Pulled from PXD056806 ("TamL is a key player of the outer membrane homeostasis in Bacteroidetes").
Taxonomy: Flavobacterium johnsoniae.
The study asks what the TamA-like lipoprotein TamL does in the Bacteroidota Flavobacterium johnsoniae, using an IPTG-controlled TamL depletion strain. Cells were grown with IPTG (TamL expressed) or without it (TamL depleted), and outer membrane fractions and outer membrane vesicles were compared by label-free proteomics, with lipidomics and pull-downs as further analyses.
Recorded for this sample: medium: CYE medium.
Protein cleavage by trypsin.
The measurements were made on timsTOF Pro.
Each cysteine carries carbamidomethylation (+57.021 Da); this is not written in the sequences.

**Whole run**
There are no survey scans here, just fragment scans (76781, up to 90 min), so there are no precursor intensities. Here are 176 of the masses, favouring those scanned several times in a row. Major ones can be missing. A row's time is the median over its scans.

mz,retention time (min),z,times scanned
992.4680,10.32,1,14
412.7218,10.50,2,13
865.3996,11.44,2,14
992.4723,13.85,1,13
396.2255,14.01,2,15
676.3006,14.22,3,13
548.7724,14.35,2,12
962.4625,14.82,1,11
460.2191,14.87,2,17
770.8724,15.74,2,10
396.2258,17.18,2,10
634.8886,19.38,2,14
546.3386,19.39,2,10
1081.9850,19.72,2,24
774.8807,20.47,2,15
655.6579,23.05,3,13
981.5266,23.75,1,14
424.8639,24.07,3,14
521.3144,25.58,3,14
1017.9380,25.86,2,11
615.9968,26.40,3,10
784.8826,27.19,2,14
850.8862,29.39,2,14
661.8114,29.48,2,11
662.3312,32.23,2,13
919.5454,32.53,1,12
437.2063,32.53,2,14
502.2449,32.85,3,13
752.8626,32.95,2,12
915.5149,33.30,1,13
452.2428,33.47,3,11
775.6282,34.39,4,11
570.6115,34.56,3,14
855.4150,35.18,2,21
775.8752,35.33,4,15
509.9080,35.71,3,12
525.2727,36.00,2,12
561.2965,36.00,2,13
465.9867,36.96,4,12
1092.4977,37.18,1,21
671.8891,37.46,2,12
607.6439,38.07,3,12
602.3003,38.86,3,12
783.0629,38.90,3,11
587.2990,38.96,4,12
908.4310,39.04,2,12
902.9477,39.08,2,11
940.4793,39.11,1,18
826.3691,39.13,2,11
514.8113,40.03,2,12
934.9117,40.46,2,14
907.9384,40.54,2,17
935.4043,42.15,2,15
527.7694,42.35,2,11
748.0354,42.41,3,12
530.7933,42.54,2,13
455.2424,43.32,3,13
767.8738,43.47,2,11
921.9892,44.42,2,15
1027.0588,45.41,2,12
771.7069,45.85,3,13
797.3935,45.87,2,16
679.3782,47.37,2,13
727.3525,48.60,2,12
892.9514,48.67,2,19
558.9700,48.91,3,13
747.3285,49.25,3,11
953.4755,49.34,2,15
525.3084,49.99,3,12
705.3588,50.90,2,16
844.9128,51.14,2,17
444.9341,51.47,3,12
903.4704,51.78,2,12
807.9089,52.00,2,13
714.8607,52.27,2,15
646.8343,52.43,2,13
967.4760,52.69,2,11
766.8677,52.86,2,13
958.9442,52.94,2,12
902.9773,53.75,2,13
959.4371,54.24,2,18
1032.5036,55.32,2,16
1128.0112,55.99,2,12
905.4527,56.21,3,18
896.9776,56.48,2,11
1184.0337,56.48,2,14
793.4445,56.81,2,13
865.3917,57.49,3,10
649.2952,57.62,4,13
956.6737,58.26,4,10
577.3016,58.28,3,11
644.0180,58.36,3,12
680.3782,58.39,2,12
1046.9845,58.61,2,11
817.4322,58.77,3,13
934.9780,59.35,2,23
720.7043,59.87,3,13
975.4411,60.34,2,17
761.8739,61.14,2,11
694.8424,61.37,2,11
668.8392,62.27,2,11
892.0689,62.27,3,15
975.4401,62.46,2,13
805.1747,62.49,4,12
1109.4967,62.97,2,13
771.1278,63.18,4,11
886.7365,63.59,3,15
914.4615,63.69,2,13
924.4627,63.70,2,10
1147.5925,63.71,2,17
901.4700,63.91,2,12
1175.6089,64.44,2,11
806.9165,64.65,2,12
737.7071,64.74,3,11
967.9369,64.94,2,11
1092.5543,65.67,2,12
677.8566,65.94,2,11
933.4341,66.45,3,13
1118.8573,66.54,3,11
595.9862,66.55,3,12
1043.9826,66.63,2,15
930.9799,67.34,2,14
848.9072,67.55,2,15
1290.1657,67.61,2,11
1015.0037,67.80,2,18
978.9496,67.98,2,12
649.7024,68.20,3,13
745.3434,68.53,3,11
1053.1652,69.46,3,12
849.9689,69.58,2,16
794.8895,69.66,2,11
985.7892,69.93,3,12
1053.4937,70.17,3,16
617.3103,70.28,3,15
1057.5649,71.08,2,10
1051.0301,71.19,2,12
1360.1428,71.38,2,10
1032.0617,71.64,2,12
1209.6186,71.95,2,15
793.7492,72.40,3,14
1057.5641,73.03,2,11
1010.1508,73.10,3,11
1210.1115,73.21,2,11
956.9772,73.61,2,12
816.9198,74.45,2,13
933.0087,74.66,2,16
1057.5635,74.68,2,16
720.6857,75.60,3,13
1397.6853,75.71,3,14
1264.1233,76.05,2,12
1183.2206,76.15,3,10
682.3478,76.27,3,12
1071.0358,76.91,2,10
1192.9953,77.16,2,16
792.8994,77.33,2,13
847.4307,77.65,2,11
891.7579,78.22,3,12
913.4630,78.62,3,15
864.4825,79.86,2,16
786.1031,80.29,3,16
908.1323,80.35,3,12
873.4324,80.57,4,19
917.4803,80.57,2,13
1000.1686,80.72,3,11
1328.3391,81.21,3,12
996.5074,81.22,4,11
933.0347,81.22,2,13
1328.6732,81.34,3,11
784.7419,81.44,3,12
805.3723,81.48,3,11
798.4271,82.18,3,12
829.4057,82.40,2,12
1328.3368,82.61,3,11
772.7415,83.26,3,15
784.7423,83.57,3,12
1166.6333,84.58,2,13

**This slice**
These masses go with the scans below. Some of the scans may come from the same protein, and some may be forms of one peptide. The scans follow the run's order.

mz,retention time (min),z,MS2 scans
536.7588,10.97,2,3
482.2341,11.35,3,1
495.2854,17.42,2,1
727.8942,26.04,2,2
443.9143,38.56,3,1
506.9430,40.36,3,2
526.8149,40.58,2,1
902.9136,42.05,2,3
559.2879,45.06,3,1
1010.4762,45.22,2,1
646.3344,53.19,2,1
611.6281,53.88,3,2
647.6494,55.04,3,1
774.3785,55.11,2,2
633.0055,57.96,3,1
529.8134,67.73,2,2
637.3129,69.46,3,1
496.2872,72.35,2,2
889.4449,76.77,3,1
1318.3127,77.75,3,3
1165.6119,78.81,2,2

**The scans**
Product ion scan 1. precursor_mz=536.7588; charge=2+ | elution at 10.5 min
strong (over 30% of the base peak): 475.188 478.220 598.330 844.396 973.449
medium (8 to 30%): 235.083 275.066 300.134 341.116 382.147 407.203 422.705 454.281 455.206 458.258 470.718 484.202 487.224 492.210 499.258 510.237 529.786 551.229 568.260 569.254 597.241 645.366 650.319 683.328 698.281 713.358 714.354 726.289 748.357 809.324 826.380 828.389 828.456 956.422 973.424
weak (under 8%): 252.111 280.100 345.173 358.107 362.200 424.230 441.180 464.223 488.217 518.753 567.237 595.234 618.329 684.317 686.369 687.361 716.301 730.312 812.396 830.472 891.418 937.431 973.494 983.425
Putative peptide: VEMDVHNTK
Confidence: very strong, 99%
From: Efflux transporter, RND family, MFP subunit (Fjoh_4286, A5FBW7)
Ion assignments: 252.111 HN internal | 345.173 y_3-NH3 | 362.200 y_3 | 422.705 y_7++ | 475.188 b_4 | 478.220 y_8-H2O++ | 487.224 y_8++ | 499.258 y_4 | 598.330 y_5 | 713.358 y_6 | 826.380 y_7-H2O | 844.396 y_7 | 956.422 y_8-NH3 | 973.449 y_8

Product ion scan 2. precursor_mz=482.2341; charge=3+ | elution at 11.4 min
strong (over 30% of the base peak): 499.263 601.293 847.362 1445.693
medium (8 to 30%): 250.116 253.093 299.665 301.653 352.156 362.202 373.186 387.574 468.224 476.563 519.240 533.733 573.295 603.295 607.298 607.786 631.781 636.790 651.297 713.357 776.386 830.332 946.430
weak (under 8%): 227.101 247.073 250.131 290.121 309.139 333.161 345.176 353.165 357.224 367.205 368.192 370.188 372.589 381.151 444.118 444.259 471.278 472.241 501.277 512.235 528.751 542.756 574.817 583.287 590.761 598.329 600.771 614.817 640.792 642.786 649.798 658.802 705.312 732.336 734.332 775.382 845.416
Compared with scan 1, this peptide measures about 372.18 Da heavier. Recurring here: scan 1's y_3, y_4, y_5 and y_6. Moved by the same mass: that scan's b_4 to 847.362 (b_7 here).
Putative peptide: SERVEMDVHNTK
Confidence: very strong, 99%
From: Efflux transporter, RND family, MFP subunit (Fjoh_4286, A5FBW7)
Ion assignments: 247.073 MD internal | 250.131 y_4++ | 299.665 y_5++ | 345.176 y_3-NH3 | 362.202 y_3 | 373.186 b_3 | 476.563 p-NH3+++ | 499.263 y_4 | 533.733 b_9-NH3++ | 573.295 a_5 | 583.287 b_5-H2O | 590.761 b_10-NH3++ | 598.329 y_5 | 601.293 b_5 | 614.817 y_10++ | 640.792 b_11-H2O++ | 649.798 b_11++ | 713.357 y_6 | 732.336 b_6 | 830.332 b_7-NH3 | 847.362 b_7 | 946.430 b_8

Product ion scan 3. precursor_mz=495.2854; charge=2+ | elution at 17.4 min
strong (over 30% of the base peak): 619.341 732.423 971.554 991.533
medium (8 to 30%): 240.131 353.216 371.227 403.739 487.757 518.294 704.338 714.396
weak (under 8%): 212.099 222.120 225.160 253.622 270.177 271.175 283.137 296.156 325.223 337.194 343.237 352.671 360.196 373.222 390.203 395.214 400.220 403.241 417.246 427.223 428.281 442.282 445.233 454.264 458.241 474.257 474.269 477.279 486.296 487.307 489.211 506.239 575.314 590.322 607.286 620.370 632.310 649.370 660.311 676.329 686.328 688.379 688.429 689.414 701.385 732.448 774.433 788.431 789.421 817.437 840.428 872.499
Putative peptide: EKLTTELR
Confidence: very strong, 99%
From: Efflux transporter, RND family, MFP subunit (Fjoh_4286, A5FBW7)
Ion assignments: 271.175 y_2-NH3 | 343.237 a_3 | 353.216 b_3-H2O | 371.227 b_3 | 400.220 y_3-NH3 | 417.246 y_3 | 445.233 LTTE internal | 454.264 b_4-H2O | 518.294 y_4 | 619.341 y_5 | 732.423 y_6

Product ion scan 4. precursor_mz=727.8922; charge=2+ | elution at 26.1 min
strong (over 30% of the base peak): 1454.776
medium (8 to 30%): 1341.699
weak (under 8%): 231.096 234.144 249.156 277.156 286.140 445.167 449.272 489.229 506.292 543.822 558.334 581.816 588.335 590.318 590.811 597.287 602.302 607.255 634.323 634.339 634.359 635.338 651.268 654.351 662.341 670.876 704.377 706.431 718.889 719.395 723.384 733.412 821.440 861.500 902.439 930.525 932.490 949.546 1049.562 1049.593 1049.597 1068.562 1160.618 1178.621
Putative peptide: LYETSKVEGTISK
Confidence: very strong, 99%
From: Efflux transporter, RND family, MFP subunit (Fjoh_4286, A5FBW7)
Ion assignments: 234.144 y_2 | 249.156 a_2 | 277.156 b_2 | 286.140 VEG internal | 489.229 b_4-H2O | 634.339 y_6 | 662.341 y_12-H2O++ | 718.889 p-H2O++ | 733.412 y_7 | 821.440 b_7 | 861.500 y_8 | 930.525 y_9-H2O | 932.490 b_8-H2O | 1049.593 y_10 | 1160.618 y_11-H2O | 1178.621 y_11 | 1341.699 y_12 | 1454.776 p

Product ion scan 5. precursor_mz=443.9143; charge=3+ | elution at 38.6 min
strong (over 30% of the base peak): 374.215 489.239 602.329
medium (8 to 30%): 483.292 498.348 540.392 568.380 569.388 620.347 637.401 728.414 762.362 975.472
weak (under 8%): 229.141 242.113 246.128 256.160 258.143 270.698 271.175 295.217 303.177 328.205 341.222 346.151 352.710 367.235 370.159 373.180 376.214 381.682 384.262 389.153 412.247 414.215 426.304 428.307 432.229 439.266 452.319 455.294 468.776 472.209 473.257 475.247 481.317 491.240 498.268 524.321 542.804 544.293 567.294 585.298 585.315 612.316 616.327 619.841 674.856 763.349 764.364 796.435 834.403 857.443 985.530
Putative peptide: IKLAAACLDAQR
Confidence: very strong, 99%
From: Acyl-CoA dehydrogenase domain protein (Fjoh_4756, A5FAM0)
Ion assignments: 303.177 y_2 | 374.215 y_3 | 381.682 y_6++ | 384.262 KLAA internal | 412.247 b_8-H2O++ | 426.304 b_4 | 472.209 y_4-NH3 | 489.239 y_4 | 568.380 b_6 | 585.298 y_5-NH3 | 602.329 y_5 | 728.414 b_7 | 762.362 y_6 | 975.472 y_9

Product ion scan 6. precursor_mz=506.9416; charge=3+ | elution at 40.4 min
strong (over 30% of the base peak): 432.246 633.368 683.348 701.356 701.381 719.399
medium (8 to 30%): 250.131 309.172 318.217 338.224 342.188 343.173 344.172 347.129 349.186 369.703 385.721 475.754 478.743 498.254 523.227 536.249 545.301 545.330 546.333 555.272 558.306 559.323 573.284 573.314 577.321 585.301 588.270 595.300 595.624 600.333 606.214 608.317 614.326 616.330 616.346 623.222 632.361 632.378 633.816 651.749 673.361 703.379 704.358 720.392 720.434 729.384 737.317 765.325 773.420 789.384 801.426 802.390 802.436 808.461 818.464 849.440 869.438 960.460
Putative peptide: ARDLTGSVSSIDVAK
Confidence: very strong, 99%
From: TonB-linked outer membrane protein, SusC/RagA family (SAMN05444388_1266, A0A1M5W982)
Ion assignments: 343.173 b_3 | 432.246 y_4 | 478.743 b_10-H2O++ | 545.330 y_5 | 614.326 b_6 | 632.361 y_6 | 673.361 a_7 | 683.348 b_7-H2O | 701.356 b_7 | 701.381 y_7-H2O | 719.399 y_7 | 818.464 y_8

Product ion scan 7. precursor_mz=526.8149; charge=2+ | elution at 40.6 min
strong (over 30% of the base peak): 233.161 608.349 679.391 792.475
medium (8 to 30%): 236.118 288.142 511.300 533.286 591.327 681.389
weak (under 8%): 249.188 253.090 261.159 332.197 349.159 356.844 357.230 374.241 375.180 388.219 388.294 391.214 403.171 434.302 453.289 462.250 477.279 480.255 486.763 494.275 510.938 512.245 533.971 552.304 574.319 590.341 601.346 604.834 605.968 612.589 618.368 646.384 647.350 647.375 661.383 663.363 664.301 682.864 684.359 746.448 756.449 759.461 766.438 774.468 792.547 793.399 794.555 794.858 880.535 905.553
Putative peptide: FIIAPHNIK
Confidence: very strong, 99%
From: 3-deoxy-D-manno-octulosonic acid transferase (Fjoh_1726, A5FJ66)
Ion assignments: 233.161 a_2 | 261.159 b_2 | 349.159 PHN internal | 374.241 b_3 | 388.219 b_7-H2O++ | 453.289 y_8++ | 494.275 y_4-NH3 | 511.300 y_4 | 591.327 y_5-NH3 | 608.349 y_5 | 661.383 b_6-H2O | 679.391 b_6 | 792.475 y_7 | 905.553 y_8

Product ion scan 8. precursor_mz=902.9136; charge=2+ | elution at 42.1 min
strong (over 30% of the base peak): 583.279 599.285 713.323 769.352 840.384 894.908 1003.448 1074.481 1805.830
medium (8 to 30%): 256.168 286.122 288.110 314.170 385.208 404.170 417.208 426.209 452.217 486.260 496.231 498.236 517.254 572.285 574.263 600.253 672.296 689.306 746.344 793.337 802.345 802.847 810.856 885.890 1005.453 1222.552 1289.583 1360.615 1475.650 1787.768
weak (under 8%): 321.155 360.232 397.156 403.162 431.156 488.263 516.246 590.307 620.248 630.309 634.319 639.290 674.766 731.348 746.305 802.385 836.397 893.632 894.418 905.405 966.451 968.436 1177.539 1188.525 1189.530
Putative peptide: LAEMATNAYAGESASYR
Confidence: very strong, 99%
From: Acyl-CoA dehydrogenase domain protein (Fjoh_4756, A5FAM0)
Ion assignments: 314.170 b_3 | 321.155 y_2-NH3 | 498.236 b_5-H2O | 516.246 b_5 | 583.279 y_5 | 599.285 b_6-H2O | 672.296 y_13-NH3++ | 713.323 b_7-H2O | 731.348 b_7 | 746.344 y_14++ | 769.352 y_7 | 802.345 y_15-NH3++ | 802.385 b_8 | 802.847 y_15-NH3++ 13C | 810.856 y_15++ | 840.384 y_8 | 1003.448 y_9 | 1074.481 y_10 | 1188.525 y_11 | 1189.530 y_11 13C | 1222.552 b_12 | 1289.583 y_12 | 1360.615 y_13

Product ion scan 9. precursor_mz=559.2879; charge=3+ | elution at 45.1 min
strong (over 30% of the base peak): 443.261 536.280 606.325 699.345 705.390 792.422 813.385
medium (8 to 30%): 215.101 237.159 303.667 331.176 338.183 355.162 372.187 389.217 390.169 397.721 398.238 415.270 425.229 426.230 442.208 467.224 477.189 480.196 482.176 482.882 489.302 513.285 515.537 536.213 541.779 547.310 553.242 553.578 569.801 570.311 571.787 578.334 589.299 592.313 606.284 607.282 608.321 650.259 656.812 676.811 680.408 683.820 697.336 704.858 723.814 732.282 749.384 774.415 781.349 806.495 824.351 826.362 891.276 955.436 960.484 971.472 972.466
Putative peptide: KSNIYVSANYFNQK
Confidence: very strong, 99%
From: TonB-linked outer membrane protein, SusC/RagA family (SAMN05444388_1266, A0A1M5W982)
Ion assignments: 303.667 b_5++ | 372.187 y_3-NH3 | 389.217 y_3 | 426.230 b_4-NH3 | 443.261 b_4 | 536.280 y_4 | 553.242 YFNQ internal | 589.299 b_5-NH3 | 606.325 b_5 | 699.345 y_5 | 705.390 b_6 | 774.415 b_7-H2O | 792.422 b_7 | 813.385 y_6 | 960.484 b_9-NH3 | 971.472 y_8

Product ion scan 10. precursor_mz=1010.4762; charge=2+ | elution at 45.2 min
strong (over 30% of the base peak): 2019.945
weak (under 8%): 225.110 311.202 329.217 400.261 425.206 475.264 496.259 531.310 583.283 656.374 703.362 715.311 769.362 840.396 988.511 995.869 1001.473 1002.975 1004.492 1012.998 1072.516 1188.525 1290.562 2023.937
Compared with scan 8, this peptide measures about 215.13 Da heavier. The peaks in common include that scan's y_5, y_7, y_8 and y_11.
Putative peptide: SKLAEMATNAYAGESASYR
Confidence: strong, 90%
From: Acyl-CoA dehydrogenase domain protein (Fjoh_4756, A5FAM0)
Ion assignments: 311.202 b_3-H2O | 329.217 b_3 | 400.261 b_4 | 425.206 y_3 | 496.259 y_4 | 583.283 y_5 | 769.362 y_7 | 840.396 y_8 | 1001.473 p-H2O++ | 1188.525 y_11 | 2019.945 p

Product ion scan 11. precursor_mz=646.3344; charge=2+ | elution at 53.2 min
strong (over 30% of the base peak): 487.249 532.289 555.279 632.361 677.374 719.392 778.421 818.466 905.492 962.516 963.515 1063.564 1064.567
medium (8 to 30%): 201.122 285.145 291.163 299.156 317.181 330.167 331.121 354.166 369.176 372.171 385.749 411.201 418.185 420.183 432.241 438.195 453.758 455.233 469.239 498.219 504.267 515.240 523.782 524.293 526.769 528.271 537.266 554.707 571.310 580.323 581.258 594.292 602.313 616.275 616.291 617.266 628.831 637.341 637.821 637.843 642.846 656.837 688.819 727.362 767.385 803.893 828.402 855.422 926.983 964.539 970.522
Compared with scan 6, the neutral mass is about 227.15 Da lighter. Recurring here: scan 6's y_4, y_6, y_7 and y_8.
Putative peptide: DLTGSVSSIDVAK
Confidence: strong, 90%
From: TonB-linked outer membrane protein, SusC/RagA family (SAMN05444388_1266, A0A1M5W982)
Ion assignments: 201.122 a_2 | 330.167 b_3 | 369.176 b_4-H2O | 432.241 y_4 | 523.782 y_11-NH3++ | 532.289 y_11++ | 555.279 b_6-H2O | 580.323 y_12-NH3++ | 632.361 y_6 | 637.341 p-H2O++ | 637.821 p-NH3++ | 719.392 y_7 | 818.466 y_8 | 905.492 y_9 | 962.516 y_10 | 963.515 y_10 13C | 1063.564 y_11 | 1064.567 y_11 13C

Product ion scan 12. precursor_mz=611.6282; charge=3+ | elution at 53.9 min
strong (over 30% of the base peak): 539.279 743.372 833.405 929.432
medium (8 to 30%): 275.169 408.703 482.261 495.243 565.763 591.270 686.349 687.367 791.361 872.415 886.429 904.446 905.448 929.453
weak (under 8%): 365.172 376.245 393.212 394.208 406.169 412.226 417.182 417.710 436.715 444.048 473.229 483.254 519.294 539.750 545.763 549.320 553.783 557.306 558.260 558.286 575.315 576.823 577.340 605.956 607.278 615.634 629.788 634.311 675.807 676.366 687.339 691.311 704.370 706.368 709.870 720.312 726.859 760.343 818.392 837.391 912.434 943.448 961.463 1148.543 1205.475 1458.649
Putative peptide: LKDAFEEAGEGFGATYK
Confidence: very strong, 99%
From: Metal-dependent hydrolase, endonuclease/exonuclease/phosphatase family (SAMN05444388_103191, A0A1M5KTS8)
Ion assignments: 393.212 y_3-H2O | 436.715 y_8++ | 482.261 y_4 | 539.279 y_5 | 545.763 b_10++ | 557.306 b_5-H2O | 558.286 b_5-NH3 | 565.763 b_11-NH3++ | 575.315 b_5 | 605.956 p-NH3+++ | 629.788 y_12++ | 676.366 a_6 | 686.349 y_6 | 687.339 b_6-NH3 | 704.370 b_6 | 743.372 y_7 | 833.405 b_7 | 872.415 y_8 | 886.429 b_8-H2O | 904.446 b_8 | 905.448 b_8 13C | 929.432 y_9 | 943.448 b_9-H2O | 961.463 b_9 | 1458.649 y_14-H2O

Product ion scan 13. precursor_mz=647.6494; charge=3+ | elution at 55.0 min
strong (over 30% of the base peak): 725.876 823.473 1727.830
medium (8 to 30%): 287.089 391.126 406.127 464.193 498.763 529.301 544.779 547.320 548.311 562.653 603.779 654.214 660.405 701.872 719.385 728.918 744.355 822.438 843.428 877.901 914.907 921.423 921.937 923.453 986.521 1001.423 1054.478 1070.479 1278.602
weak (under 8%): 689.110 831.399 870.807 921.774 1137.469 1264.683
Putative peptide: VNYDYDGKYYITGTIR
Confidence: strong, 90%
From: TonB-linked outer membrane protein, SusC/RagA family (SAMN05444388_1266, A0A1M5W982)
Ion assignments: 529.301 y_5-H2O | 547.320 y_5 | 660.405 y_6 | 823.473 y_7 | 921.423 y_15++ | 986.521 y_8 | 1727.830 y_14

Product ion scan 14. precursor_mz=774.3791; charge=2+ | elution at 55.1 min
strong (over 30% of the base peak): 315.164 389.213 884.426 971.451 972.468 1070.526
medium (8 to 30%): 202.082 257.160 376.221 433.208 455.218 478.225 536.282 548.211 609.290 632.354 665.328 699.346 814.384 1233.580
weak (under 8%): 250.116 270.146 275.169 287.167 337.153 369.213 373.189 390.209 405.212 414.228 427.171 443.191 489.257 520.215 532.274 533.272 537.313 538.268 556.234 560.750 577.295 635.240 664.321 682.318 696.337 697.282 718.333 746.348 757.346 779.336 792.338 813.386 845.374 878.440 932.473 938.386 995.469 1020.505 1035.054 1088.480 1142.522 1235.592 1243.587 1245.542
Relative to scan 9, the neutral mass is about 128.10 Da lighter. The peaks in common include that scan's y_3, y_4, y_5, y_6 and y_8. Shifted by that mass: scan 9's b_4 to 315.164 (b_3 here), b_5 to 478.225 (b_4 here), b_6 to 577.295 (b_5 here), b_7 to 664.321 (b_6 here).
Putative peptide: SNIYVSANYFNQK
Confidence: very strong, 99%
From: TonB-linked outer membrane protein, SusC/RagA family (SAMN05444388_1266, A0A1M5W982)
Ion assignments: 202.082 b_2 | 257.160 y_2-H2O | 275.169 y_2 | 287.167 a_3 | 315.164 b_3 | 376.221 IYV internal | 389.213 y_3 | 478.225 b_4 | 536.282 y_4 | 577.295 b_5 | 664.321 b_6 | 665.328 y_11-NH3++ | 682.318 y_5-NH3 | 699.346 y_5 | 718.333 b_7-NH3 | 813.386 y_6 | 884.426 y_7 | 971.451 y_8 | 1070.526 y_9 | 1142.522 b_10-NH3 | 1233.580 y_10

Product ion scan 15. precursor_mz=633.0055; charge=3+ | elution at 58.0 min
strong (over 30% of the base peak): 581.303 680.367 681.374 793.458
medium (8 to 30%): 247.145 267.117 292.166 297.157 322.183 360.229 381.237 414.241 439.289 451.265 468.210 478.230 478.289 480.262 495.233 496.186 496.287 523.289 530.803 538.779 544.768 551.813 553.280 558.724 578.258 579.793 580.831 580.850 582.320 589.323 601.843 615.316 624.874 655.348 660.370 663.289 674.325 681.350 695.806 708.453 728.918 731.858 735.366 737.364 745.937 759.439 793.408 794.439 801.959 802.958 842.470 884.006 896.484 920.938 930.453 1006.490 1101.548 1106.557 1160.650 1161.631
Putative peptide: MYNSLKPNGVLVTYAAR
Confidence: strong, 90%
From: SAM-dependent methyltransferase (BKM63_23125, A0A1J7BM26)
Ion assignments: 267.117 a_2 | 478.230 YNSL internal | 480.262 y_4 | 496.186 b_4 | 523.289 y_10-H2O++ | 580.831 y_11++ | 581.303 y_5 | 589.323 y_16+++ | 680.367 y_6 | 737.364 b_6 | 793.458 y_7 | 801.959 y_15++ | 930.453 b_8-H2O | 1160.650 y_11

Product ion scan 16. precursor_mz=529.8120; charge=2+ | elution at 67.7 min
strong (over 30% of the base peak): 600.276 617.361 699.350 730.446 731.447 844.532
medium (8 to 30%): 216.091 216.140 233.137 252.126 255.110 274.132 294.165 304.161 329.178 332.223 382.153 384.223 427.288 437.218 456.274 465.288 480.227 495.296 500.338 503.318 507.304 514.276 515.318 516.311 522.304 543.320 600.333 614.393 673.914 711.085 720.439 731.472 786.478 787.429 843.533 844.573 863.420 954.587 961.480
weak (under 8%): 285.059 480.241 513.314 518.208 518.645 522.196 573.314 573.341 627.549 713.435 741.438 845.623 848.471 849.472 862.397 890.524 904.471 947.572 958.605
Putative peptide: NTLLTVLER
Confidence: very strong, 99%
From: DUF3754 domain-containing protein (SAMN05444388_10171, A0A1M5FRW7)
Ion assignments: 304.161 y_2 | 329.178 b_3 | 427.288 LLTV internal | 515.318 a_5 | 516.311 y_4 | 543.320 b_5 | 600.333 y_5-NH3 | 617.361 y_5 | 730.446 y_6 | 843.533 y_7

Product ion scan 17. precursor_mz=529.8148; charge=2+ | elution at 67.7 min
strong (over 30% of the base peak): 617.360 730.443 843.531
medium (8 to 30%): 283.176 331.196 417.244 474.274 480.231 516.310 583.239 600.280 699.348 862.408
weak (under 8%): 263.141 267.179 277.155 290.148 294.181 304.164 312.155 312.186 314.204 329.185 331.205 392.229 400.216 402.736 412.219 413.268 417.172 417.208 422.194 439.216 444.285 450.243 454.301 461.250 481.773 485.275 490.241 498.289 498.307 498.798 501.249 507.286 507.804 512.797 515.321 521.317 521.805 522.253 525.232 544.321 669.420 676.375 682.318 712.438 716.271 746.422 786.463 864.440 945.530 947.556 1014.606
Same precursor as scan 16 and at about the same time. The peaks in common include that scan's b_3, y_2, y_4, y_5, y_6 and y_7.
Putative peptide: NTLLTVLER
Confidence: very strong, 99%
From: DUF3754 domain-containing protein (SAMN05444388_10171, A0A1M5FRW7)
Ion assignments: 304.164 y_2 | 312.155 b_3-NH3 | 314.204 LTV internal | 329.185 b_3 | 400.216 y_3-NH3 | 413.268 y_7-H2O++ | 417.244 y_3 | 498.307 y_4-H2O | 516.310 y_4 | 617.360 y_5 | 712.438 y_6-H2O | 730.443 y_6 | 843.531 y_7

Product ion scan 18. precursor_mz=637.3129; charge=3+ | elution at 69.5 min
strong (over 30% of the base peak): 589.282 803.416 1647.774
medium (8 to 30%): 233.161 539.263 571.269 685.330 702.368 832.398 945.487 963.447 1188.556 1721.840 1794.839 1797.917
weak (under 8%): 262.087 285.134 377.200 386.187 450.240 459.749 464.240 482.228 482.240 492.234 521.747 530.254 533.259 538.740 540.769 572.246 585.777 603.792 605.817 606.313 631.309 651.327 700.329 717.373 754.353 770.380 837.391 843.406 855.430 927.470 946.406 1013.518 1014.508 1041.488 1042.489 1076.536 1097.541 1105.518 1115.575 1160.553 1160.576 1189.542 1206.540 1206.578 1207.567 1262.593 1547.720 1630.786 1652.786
Putative peptide: not identified
Part of the spectrum fits: LFTFHADICTLPDTEK (3+), giving 492.234 y_4 | 589.282 y_5 | 702.368 y_6 | 717.373 b_6 | 803.416 y_7 | 832.398 b_7 | 945.487 b_8 | 963.447 y_8 | 1076.536 y_9 | 1105.518 b_9 | 1262.593 y_11 | 1647.774 y_14 | 1794.839 y_15

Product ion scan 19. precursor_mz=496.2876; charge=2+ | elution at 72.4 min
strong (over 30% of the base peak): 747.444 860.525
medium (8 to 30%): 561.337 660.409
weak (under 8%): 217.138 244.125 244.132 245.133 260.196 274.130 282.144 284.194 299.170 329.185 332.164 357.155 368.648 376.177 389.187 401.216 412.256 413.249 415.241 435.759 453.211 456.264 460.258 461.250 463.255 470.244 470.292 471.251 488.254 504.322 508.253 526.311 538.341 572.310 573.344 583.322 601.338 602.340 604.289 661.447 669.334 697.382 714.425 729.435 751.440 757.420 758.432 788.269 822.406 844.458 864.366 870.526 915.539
Putative peptide: MLSVGMLIK
Confidence: very strong, 99%
From: Acyl-CoA dehydrogenase domain protein (Fjoh_4756, A5FAM0)
Ion assignments: 217.138 a_2 | 245.133 b_2 | 260.196 y_2 | 332.164 b_3 | 460.258 a_5 | 470.244 b_5-H2O | 488.254 b_5 | 504.322 y_4 | 561.337 y_5 | 660.409 y_6 | 729.435 y_7-H2O | 747.444 y_7 | 860.525 y_8

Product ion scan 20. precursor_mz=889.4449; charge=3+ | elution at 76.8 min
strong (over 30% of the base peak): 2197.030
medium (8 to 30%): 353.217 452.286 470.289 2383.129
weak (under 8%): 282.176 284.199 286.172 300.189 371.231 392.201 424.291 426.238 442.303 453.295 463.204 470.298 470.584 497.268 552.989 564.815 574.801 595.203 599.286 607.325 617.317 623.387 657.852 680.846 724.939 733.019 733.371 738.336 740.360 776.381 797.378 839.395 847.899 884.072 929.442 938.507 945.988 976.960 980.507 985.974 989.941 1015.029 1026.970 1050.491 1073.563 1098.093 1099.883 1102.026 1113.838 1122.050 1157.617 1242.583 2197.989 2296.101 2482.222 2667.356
Putative peptide: LAVSVPELYTGYLHPGDEMSFNVK
Confidence: strong, 90%
From: Efflux transporter, RND family, MFP subunit (Fjoh_4286, A5FBW7)
Ion assignments: 284.199 b_3 | 353.217 b_4-H2O | 371.231 b_4 | 442.303 a_5 | 452.286 b_5-H2O | 470.298 b_5 | 797.378 y_14++ | 839.395 y_15-NH3++ | 847.899 y_15++ | 929.442 y_16++ | 976.960 y_17-H2O++ | 985.974 y_17++ | 1050.491 y_18++ | 2197.030 y_19 | 2296.101 y_20 | 2383.129 y_21 | 2482.222 y_22

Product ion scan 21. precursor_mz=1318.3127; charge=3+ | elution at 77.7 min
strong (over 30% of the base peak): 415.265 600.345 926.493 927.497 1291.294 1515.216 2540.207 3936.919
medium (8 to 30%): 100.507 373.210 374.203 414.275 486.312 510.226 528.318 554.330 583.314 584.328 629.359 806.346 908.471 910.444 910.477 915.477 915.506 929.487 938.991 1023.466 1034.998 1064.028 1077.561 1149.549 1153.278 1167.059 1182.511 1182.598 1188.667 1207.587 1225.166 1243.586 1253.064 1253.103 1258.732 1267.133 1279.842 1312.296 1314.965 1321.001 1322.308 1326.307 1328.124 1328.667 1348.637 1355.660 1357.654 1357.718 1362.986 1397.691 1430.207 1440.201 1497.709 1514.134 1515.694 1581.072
Putative peptide: STLLANPTQPIYDENGNFTGPTGNPLYYGDITNPIGK
Confidence: weak, 60%
From: TonB-linked outer membrane protein, SusC/RagA family (SAMN05444388_1266, A0A1M5W982), if the peptide is right
Ion assignments: 414.275 y_4 | 415.265 b_4 | 528.318 y_5 | 583.314 b_6-NH3 | 600.345 b_6 | 629.359 y_6 | 908.471 b_9-H2O | 910.477 y_17++ | 926.493 b_9 | 938.991 y_18++ | 1077.561 y_10 | 1312.296 p-H2O+++ | 1397.691 b_13-NH3

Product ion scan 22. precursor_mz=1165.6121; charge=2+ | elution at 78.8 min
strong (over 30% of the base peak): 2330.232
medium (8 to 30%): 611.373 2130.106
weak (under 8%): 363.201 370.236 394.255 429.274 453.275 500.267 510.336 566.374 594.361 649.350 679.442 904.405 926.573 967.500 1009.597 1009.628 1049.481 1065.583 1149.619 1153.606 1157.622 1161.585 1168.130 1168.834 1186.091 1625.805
Putative peptide: LSPVLTPTSIGLLDNFEGNSQK
Confidence: weak, 60%
From: Anti-sigma-K factor rskA (SAMN05444388_11035, A0A1M6TXM9), if the peptide is right
Ion assignments: 510.336 b_5 | 611.373 b_6 | 967.500 y_18++ | 1009.597 b_10 | 2130.106 y_20 | 2330.232 p

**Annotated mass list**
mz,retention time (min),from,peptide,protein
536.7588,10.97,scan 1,VEMDVHNTK,"Efflux transporter, RND family, MFP subunit (A5FBW7)"
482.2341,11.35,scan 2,SERVEMDVHNTK,"Efflux transporter, RND family, MFP subunit (A5FBW7)"
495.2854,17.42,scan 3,EKLTTELR,"Efflux transporter, RND family, MFP subunit (A5FBW7)"
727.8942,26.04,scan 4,LYETSKVEGTISK,"Efflux transporter, RND family, MFP subunit (A5FBW7)"
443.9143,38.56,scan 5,IKLAAACLDAQR,Acyl-CoA dehydrogenase domain protein (A5FAM0)
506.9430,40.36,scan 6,ARDLTGSVSSIDVAK,"TonB-linked outer membrane protein, SusC/RagA family (A0A1M5W982)"
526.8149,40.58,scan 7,FIIAPHNIK,3-deoxy-D-manno-octulosonic acid transferase (A5FJ66)
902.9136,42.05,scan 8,LAEMATNAYAGESASYR,Acyl-CoA dehydrogenase domain protein (A5FAM0)
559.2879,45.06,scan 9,KSNIYVSANYFNQK,"TonB-linked outer membrane protein, SusC/RagA family (A0A1M5W982)"
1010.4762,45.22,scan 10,SKLAEMATNAYAGESASYR,Acyl-CoA dehydrogenase domain protein (A5FAM0)
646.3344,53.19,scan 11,DLTGSVSSIDVAK,"TonB-linked outer membrane protein, SusC/RagA family (A0A1M5W982)"
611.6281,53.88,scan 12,LKDAFEEAGEGFGATYK,"Metal-dependent hydrolase, endonuclease/exonuclease/phosphatase family (A0A1M5KTS8)"
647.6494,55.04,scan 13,VNYDYDGKYYITGTIR,"TonB-linked outer membrane protein, SusC/RagA family (A0A1M5W982)"
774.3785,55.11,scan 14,SNIYVSANYFNQK,"TonB-linked outer membrane protein, SusC/RagA family (A0A1M5W982)"
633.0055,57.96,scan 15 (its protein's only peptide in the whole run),MYNSLKPNGVLVTYAAR,SAM-dependent methyltransferase (A0A1J7BM26) (rests on one peptide)
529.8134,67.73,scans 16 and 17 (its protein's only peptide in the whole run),NTLLTVLER,DUF3754 domain-containing protein (A0A1M5FRW7) (rests on one peptide)
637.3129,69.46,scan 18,unknown,-
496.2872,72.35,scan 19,MLSVGMLIK,Acyl-CoA dehydrogenase domain protein (A5FAM0)
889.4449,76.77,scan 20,LAVSVPELYTGYLHPGDEMSFNVK,"Efflux transporter, RND family, MFP subunit (A5FBW7)"
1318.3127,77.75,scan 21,STLLANPTQPIYDENGNFTGPTGNPLYYGDITNPIGK (uncertain),"TonB-linked outer membrane protein, SusC/RagA family (A0A1M5W982), if the peptide is right"
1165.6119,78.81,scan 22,LSPVLTPTSIGLLDNFEGNSQK (uncertain),"Anti-sigma-K factor rskA (A0A1M6TXM9), if the peptide is right"

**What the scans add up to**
- Scans 1, 2, 3, 4 and 20: 5 peptides of Efflux transporter, RND family, MFP subunit (Fjoh_4286, A5FBW7). These scans cover residues 45-52, 126-138, 215-238 and 261-272 of its 361 residues.
- Scans 5, 8, 10 and 19: 4 peptides of Acyl-CoA dehydrogenase domain protein (Fjoh_4756, A5FAM0). These scans cover residues 271-282, 310-328 and 417-425 of its 601 residues.
- Scans 6, 9, 11, 13 and 14: 5 peptides of TonB-linked outer membrane protein, SusC/RagA family (SAMN05444388_1266, A0A1M5W982). These scans cover residues 140-154, 338-351 and 578-593 of its 1023 residues. Scan 21 may belong here too.